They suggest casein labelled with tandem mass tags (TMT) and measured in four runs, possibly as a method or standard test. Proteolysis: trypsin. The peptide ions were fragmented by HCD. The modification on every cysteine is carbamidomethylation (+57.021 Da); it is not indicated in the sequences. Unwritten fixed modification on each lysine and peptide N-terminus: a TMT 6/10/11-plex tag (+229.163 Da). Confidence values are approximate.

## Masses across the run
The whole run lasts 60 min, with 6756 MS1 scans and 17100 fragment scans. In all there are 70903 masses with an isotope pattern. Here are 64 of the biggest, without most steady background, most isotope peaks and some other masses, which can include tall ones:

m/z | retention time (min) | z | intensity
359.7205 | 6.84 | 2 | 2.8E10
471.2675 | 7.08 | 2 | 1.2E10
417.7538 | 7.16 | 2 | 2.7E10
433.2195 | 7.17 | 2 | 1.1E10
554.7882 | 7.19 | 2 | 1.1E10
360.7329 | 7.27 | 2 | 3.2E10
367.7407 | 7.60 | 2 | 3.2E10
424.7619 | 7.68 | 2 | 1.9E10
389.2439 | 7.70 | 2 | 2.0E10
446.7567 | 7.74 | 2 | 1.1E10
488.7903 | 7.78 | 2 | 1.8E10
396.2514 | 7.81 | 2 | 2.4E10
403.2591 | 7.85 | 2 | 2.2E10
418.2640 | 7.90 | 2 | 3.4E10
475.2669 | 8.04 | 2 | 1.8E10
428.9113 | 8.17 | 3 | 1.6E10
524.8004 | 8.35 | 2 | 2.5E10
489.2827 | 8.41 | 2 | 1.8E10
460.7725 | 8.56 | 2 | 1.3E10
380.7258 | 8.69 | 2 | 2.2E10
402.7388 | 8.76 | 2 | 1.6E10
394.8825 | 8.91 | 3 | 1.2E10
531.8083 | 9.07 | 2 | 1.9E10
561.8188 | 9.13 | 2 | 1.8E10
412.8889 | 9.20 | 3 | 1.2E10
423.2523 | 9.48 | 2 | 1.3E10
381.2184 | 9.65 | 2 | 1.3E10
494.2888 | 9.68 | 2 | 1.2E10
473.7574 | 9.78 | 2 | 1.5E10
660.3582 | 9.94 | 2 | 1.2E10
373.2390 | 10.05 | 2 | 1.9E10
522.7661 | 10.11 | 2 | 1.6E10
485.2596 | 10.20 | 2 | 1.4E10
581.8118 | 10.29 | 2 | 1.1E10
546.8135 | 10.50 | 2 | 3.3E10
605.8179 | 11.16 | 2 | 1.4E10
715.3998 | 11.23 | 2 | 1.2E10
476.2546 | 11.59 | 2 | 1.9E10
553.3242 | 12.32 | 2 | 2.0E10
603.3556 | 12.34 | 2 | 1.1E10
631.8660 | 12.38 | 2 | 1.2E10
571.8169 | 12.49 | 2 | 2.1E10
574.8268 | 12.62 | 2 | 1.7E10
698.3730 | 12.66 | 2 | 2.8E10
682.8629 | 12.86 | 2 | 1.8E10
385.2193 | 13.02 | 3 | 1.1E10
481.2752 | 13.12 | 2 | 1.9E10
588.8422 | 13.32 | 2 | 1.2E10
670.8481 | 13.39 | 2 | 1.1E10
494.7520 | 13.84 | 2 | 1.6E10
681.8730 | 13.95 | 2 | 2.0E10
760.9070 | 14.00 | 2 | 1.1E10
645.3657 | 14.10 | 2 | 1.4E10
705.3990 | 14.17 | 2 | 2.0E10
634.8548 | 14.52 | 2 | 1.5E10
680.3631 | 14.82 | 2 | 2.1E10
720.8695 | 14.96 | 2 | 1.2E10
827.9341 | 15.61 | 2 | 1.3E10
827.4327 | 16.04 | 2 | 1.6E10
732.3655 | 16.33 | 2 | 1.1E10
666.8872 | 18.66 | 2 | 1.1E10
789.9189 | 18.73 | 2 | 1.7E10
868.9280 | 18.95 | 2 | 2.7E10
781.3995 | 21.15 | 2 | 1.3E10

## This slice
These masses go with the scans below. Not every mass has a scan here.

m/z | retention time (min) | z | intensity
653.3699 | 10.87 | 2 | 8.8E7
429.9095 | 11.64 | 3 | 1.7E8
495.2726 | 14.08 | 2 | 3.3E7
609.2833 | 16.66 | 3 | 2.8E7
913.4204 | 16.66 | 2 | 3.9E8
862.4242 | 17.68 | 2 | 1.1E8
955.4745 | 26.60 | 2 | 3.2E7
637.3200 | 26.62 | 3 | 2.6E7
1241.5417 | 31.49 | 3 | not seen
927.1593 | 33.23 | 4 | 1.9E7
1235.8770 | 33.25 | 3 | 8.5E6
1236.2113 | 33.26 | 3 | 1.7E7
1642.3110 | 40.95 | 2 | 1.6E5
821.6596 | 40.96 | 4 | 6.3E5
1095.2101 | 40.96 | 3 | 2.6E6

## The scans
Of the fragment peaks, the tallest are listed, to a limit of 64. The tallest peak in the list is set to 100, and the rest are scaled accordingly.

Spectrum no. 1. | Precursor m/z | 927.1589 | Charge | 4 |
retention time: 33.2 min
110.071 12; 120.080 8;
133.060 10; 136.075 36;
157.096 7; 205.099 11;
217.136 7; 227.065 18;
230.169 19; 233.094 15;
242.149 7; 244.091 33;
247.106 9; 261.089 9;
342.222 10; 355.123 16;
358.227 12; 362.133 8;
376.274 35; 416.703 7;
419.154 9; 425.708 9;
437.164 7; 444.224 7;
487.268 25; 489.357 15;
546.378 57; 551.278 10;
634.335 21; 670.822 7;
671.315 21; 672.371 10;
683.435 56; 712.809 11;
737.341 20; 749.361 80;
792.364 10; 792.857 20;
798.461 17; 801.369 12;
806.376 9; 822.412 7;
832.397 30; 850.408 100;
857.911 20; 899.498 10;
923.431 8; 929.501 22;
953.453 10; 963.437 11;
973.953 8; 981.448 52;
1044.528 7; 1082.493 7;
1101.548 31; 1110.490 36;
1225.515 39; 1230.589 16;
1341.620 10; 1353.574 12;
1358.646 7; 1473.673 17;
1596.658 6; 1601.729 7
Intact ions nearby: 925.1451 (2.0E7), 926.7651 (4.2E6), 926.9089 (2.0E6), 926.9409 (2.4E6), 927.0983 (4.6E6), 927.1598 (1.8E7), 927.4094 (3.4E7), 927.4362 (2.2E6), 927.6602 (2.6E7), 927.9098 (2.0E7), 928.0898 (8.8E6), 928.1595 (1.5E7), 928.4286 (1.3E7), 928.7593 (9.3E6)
Fragment assignments: 376.27 -> y1 +K; 489.36 -> y2 +L; 546.38 -> y3 +G; 683.44 -> y4 +H; 342.22 -> y4^2; 798.46 -> y5 +D; 929.50 -> y6 +M; 1044.53 -> y7 +D; 1101.55 -> y8 +G; 551.28 -> y8^2; 1230.59 -> y9 +E; 1358.65 -> y10 +Q; 1473.67 -> y11 +D; 737.34 -> y11^2; 1601.73 -> y12 +Q; 801.37 -> y12^2; 857.91 -> y13^2 +L; 923.43 -> y14^2 +M; 973.95 -> y15^2 +T; 358.23 -> b1 +Q; 487.27 -> b2 +E; 634.34 -> b3 +F; 749.36 -> b4 +D; 850.41 -> b5 +T; 981.45 -> b6 +M; 1110.49 -> b7 +E; 1225.52 -> b8 +D; 1353.57 -> b9 +Q; 1596.66 -> b12 +AGD; 1341.62 -> y10-17; 670.82 -> y10-18^2; 671.32 -> y10-17^2; 792.36 -> y12-18^2; 792.86 -> y12-17^2; 832.40 -> b5-18; 963.44 -> b6-18; 822.41 -> a5; 953.45 -> a6; 1082.49 -> a7; 205.10 -> int TM-28; 233.09 -> int TM; 242.15 -> int LQ; 244.09 -> int DQ; 261.09 -> int ME; 362.13 -> int TME; 437.16 -> int GDYT; 110.07 -> imm. H; 120.08 -> imm. F; 136.08 -> imm. Y; 230.17 -> tag ion
Plausible peptides: {"QEFDTMEDQAGDYTMLQDQEGDMDHGLK": "near certain"}

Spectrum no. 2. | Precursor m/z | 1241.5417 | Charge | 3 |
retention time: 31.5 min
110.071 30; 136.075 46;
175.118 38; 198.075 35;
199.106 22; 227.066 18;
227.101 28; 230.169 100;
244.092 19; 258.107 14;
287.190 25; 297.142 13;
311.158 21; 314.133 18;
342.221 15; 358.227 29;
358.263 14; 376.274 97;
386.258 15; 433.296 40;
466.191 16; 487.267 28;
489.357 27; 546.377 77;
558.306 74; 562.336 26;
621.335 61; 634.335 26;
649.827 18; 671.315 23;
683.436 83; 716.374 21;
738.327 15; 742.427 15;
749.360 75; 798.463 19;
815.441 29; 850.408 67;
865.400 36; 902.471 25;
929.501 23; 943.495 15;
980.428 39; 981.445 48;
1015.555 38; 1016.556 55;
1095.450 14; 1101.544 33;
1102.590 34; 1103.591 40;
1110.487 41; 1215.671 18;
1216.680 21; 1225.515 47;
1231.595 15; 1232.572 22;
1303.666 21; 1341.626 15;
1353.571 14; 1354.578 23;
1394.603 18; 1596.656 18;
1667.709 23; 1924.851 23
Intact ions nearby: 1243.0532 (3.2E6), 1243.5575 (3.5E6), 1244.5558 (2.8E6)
Fragment assignments: 376.27 -> y1 +K; 489.36 -> y2 +L; 546.38 -> y3 +G; 683.44 -> y4 +H; 342.22 -> y4^2; 798.46 -> y5 +D; 929.50 -> y6 +M; 1101.54 -> y8 +GD; 358.23 -> b1 +Q; 487.27 -> b2 +E; 634.34 -> b3 +F; 749.36 -> b4 +D; 850.41 -> b5 +T; 981.45 -> b6 +M; 1110.49 -> b7 +E; 1225.52 -> b8 +D; 1353.57 -> b9 +Q; 1596.66 -> b12 +AGD; 358.26 -> y1-18; 1341.63 -> y10-17; 671.32 -> y10-17^2; 244.09 -> int DQ; 258.11 -> int QE; 110.07 -> imm. H; 136.08 -> imm. Y; 230.17 -> tag ion; 1354.58 -> b9 iso1
Plausible peptides: {"QEFDTMEDQAGDYTM[Oxidation]LQDQEGDMDHGLK with an M+1 precursor": "near certain"}

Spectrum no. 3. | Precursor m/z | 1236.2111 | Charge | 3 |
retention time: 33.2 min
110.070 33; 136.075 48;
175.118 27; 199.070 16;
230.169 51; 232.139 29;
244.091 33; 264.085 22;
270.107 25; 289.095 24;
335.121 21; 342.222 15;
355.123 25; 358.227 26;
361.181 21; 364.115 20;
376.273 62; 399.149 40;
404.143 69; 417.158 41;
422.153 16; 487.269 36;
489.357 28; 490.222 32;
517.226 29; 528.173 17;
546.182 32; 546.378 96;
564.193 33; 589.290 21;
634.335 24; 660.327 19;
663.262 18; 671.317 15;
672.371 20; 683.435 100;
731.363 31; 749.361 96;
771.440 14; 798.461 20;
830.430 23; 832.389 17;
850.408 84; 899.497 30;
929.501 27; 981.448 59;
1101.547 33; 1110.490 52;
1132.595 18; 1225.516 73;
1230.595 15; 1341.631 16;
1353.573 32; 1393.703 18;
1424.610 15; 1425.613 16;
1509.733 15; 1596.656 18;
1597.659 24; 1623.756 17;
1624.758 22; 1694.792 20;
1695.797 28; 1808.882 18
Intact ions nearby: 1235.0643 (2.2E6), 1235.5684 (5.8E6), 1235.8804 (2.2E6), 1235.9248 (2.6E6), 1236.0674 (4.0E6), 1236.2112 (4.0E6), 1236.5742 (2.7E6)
Fragment assignments: 376.27 -> y1 +K; 489.36 -> y2 +L; 546.38 -> y3 +G; 683.44 -> y4 +H; 342.22 -> y4^2; 798.46 -> y5 +D; 929.50 -> y6 +M; 1101.55 -> y8 +GD; 1230.60 -> y9 +E; 358.23 -> b1 +Q; 487.27 -> b2 +E; 634.34 -> b3 +F; 749.36 -> b4 +D; 850.41 -> b5 +T; 981.45 -> b6 +M; 1110.49 -> b7 +E; 1225.52 -> b8 +D; 1353.57 -> b9 +Q; 1424.61 -> b10 +A; 1596.66 -> b12 +GD; 1341.63 -> y10-17; 671.32 -> y10-17^2; 244.09 -> int DQ; 110.07 -> imm. H; 136.08 -> imm. Y; 230.17 -> tag ion; 1425.61 -> b10 iso1; 1597.66 -> b12 iso1
Plausible peptides: {"QEFDTMEDQAGDYTMLQDQEGDMDHGLK with an M+1 precursor": "near certain"}

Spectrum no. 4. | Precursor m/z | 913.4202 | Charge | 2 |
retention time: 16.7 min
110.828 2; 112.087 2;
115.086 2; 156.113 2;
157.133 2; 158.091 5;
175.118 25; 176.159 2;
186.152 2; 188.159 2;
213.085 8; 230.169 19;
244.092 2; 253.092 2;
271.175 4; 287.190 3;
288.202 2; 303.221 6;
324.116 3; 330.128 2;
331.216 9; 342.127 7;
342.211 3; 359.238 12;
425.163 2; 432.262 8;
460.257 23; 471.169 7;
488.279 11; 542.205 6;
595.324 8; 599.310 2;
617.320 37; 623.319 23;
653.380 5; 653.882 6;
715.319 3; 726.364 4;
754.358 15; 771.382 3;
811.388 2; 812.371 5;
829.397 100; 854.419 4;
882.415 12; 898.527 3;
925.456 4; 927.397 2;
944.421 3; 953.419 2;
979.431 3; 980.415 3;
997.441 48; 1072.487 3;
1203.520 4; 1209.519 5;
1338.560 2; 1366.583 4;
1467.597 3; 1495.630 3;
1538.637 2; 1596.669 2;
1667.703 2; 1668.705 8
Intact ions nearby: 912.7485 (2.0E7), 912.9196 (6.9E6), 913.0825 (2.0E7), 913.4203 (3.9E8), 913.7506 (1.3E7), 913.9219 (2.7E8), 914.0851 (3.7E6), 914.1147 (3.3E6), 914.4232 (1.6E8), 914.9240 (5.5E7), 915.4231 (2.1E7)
Fragment assignments: 175.12 -> y1 +R; 288.20 -> y2 +L; 359.24 -> y3 +A; 488.28 -> y4 +E; 617.32 -> y5 +E; 829.40 -> y7 +PD; 944.42 -> y8 +D; 1072.49 -> y9 +Q; 1203.52 -> y10 +M; 1366.58 -> y11 +Y; 1495.63 -> y12 +E; 331.22 -> b1 +T; 460.26 -> b2 +E; 623.32 -> b3 +Y; 754.36 -> b4 +M; 882.42 -> b5 +Q; 997.44 -> b6 +D; 1209.52 -> b8 +PD; 1338.56 -> b9 +E; 1467.60 -> b10 +E; 1538.64 -> b11 +A; 158.09 -> y1-17; 271.18 -> y2-17; 342.21 -> y3-17; 599.31 -> y5-18; 715.32 -> y6-17; 811.39 -> y7-18; 812.37 -> y7-17; 927.40 -> y8-17; 979.43 -> b6-18; 980.42 -> b6-17; 303.22 -> a1; 432.26 -> a2; 595.32 -> a3; 726.36 -> a4; 854.42 -> a5; 213.09 -> int DP; 244.09 -> int QD; 324.12 -> int PDE-18; 330.13 -> int EEA; 342.13 -> int PDE; 471.17 -> int PDEE; 542.21 -> int PDEEA; 112.09 -> imm. R-17; 230.17 -> tag ion
Plausible peptides: {"TEYMQDPDEEALR": "near certain"}

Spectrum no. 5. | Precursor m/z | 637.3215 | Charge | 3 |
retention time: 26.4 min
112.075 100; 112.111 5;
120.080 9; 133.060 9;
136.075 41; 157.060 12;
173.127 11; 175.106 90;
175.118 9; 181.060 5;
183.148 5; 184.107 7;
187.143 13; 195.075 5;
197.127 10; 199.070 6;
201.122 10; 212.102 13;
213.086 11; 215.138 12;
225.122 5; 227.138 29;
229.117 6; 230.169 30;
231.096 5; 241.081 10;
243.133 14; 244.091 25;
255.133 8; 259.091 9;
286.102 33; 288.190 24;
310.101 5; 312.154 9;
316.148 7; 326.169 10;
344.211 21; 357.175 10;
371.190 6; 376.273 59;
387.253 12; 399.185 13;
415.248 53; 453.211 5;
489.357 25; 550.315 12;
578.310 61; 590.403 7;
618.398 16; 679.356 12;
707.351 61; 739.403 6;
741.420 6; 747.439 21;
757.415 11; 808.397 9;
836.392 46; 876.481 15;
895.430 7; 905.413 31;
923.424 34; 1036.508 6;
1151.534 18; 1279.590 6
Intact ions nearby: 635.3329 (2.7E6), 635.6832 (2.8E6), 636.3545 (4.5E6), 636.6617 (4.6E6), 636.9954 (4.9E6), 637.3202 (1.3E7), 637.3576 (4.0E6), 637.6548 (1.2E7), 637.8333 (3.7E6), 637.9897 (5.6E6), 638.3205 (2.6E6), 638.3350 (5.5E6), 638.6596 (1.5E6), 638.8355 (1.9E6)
Fragment assignments: 175.12 -> y1 +R; 344.21 -> b1 +N; 415.25 -> b2 +A; 578.31 -> b3 +Y; 707.35 -> b4 +E; 836.39 -> b5 +E; 923.42 -> b6 +S; 1036.51 -> b7 +L; 1151.53 -> b8 +D; 1279.59 -> b9 +Q; 741.42 -> y6-18; 905.41 -> b6-18; 387.25 -> a2; 550.32 -> a3; 679.36 -> a4; 808.40 -> a5; 895.43 -> a6; 316.15 -> int SLD; 357.18 -> int LDQ; 371.19 -> int QLE; 136.08 -> imm. Y; 230.17 -> tag ion
Plausible peptides: {"NAYEESLDQLETLR": "near certain"}

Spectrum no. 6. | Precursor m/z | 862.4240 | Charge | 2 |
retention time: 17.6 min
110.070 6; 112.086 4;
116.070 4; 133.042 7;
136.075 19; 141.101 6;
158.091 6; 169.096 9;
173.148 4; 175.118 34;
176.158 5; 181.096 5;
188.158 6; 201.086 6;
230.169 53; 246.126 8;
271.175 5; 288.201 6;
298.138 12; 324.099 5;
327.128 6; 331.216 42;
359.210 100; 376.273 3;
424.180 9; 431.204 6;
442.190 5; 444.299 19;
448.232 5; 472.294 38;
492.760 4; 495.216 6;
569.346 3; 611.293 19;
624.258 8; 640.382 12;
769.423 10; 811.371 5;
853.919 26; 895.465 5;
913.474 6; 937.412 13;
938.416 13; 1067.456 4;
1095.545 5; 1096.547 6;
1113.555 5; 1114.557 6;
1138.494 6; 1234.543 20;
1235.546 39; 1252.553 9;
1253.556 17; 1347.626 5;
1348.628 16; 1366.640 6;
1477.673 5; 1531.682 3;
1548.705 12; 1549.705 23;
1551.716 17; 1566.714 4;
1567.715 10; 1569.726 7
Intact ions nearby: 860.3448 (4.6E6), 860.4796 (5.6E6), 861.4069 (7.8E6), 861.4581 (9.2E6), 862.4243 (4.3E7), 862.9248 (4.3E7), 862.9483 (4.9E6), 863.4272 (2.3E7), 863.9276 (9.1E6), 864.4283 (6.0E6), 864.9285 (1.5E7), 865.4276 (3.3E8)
Fragment assignments: -
Plausible peptides: unassigned

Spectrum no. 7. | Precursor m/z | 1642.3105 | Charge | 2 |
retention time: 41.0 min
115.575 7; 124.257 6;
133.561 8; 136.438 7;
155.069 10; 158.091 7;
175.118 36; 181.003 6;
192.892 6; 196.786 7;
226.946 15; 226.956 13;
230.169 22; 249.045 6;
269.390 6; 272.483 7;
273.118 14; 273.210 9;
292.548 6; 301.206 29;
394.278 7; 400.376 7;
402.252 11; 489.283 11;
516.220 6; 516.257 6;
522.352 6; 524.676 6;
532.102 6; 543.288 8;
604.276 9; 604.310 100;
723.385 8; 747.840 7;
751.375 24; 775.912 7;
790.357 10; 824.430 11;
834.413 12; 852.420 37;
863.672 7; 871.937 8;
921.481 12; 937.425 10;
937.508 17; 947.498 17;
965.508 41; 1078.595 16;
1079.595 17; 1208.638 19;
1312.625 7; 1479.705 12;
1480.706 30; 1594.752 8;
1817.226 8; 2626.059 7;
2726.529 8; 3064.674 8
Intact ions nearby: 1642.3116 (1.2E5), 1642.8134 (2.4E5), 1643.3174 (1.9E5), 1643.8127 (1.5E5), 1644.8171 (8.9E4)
Fragment assignments: 175.12 -> y1 +R; 604.28 -> y5; 790.36 -> y6 +W; 937.43 -> y7 +F; 1479.71 -> y12; 301.21 -> b1 +A; 402.25 -> b2 +T; 489.28 -> b3 +S; 604.31 -> b4 +D; 751.38 -> b5 +F; 852.42 -> b6 +T; 965.51 -> b7 +L; 1078.60 -> b8 +L; 158.09 -> y1-17; 273.12 -> y2-17; 516.22 -> y4-17; 834.41 -> b6-18; 947.50 -> b7-18; 273.21 -> a1; 723.39 -> a5; 824.43 -> a6; 937.51 -> a7; 543.29 -> int PAFNL; 230.17 -> tag ion; 1079.60 -> b8 iso1
Plausible peptides: {"ATSDFTLLELNNAANPAFNLFWAGWDR": "near certain"}

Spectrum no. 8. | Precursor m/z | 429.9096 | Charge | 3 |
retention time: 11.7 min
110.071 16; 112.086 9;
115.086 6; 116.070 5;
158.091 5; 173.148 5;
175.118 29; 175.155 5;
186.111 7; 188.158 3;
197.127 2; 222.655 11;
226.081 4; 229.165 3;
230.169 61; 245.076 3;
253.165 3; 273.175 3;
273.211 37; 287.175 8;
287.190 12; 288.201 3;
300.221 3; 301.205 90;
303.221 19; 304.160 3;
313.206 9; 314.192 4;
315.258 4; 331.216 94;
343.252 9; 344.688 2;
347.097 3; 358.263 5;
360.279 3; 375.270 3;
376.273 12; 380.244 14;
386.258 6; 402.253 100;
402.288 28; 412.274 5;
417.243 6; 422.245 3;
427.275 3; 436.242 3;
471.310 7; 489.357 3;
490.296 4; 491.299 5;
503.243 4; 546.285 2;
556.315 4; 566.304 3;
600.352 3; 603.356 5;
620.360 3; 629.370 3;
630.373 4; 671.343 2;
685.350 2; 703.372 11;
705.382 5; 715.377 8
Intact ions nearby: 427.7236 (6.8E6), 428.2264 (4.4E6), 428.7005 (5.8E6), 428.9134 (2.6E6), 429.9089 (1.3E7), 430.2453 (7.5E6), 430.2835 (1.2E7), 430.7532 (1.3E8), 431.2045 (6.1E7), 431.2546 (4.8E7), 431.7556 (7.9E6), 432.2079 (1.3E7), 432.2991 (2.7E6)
Fragment assignments: 175.12 -> y1 +R; 331.22 -> y2 +R; 222.66 -> y3^2 +I; 287.18 -> y4^2 +E; 344.69 -> y5^2 +D; 343.25 -> b1 +L; 471.31 -> b2 +Q; 600.35 -> b3 +E; 715.38 -> b4 +D; 158.09 -> y1-17; 313.21 -> y2-18; 314.19 -> y2-17; 427.28 -> y3-17; 556.32 -> y4-17; 671.34 -> y5-17; 315.26 -> a1; 112.09 -> imm. R-17; 230.17 -> tag ion
Plausible peptides: {"LQEDEIRR": "near certain"}

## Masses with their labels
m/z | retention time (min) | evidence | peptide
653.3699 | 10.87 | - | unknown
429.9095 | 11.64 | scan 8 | LQEDEIRR
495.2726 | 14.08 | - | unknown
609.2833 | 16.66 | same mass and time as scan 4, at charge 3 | TEYMQDPDEEALR
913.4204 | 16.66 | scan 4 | TEYMQDPDEEALR
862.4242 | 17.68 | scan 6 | unknown
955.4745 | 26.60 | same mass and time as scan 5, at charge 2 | NAYEESLDQLETLR
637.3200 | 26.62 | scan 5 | NAYEESLDQLETLR
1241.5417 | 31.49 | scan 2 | QEFDTMEDQAGDYTM[Oxidation]LQDQEGDMDHGLK with an M+1 precursor
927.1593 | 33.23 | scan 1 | QEFDTMEDQAGDYTMLQDQEGDMDHGLK
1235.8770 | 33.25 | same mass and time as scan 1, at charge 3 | QEFDTMEDQAGDYTMLQDQEGDMDHGLK
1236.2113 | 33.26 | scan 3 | QEFDTMEDQAGDYTMLQDQEGDMDHGLK with an M+1 precursor
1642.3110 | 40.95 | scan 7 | ATSDFTLLELNNAANPAFNLFWAGWDR
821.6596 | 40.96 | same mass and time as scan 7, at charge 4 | ATSDFTLLELNNAANPAFNLFWAGWDR
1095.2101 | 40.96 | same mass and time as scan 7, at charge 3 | ATSDFTLLELNNAANPAFNLFWAGWDR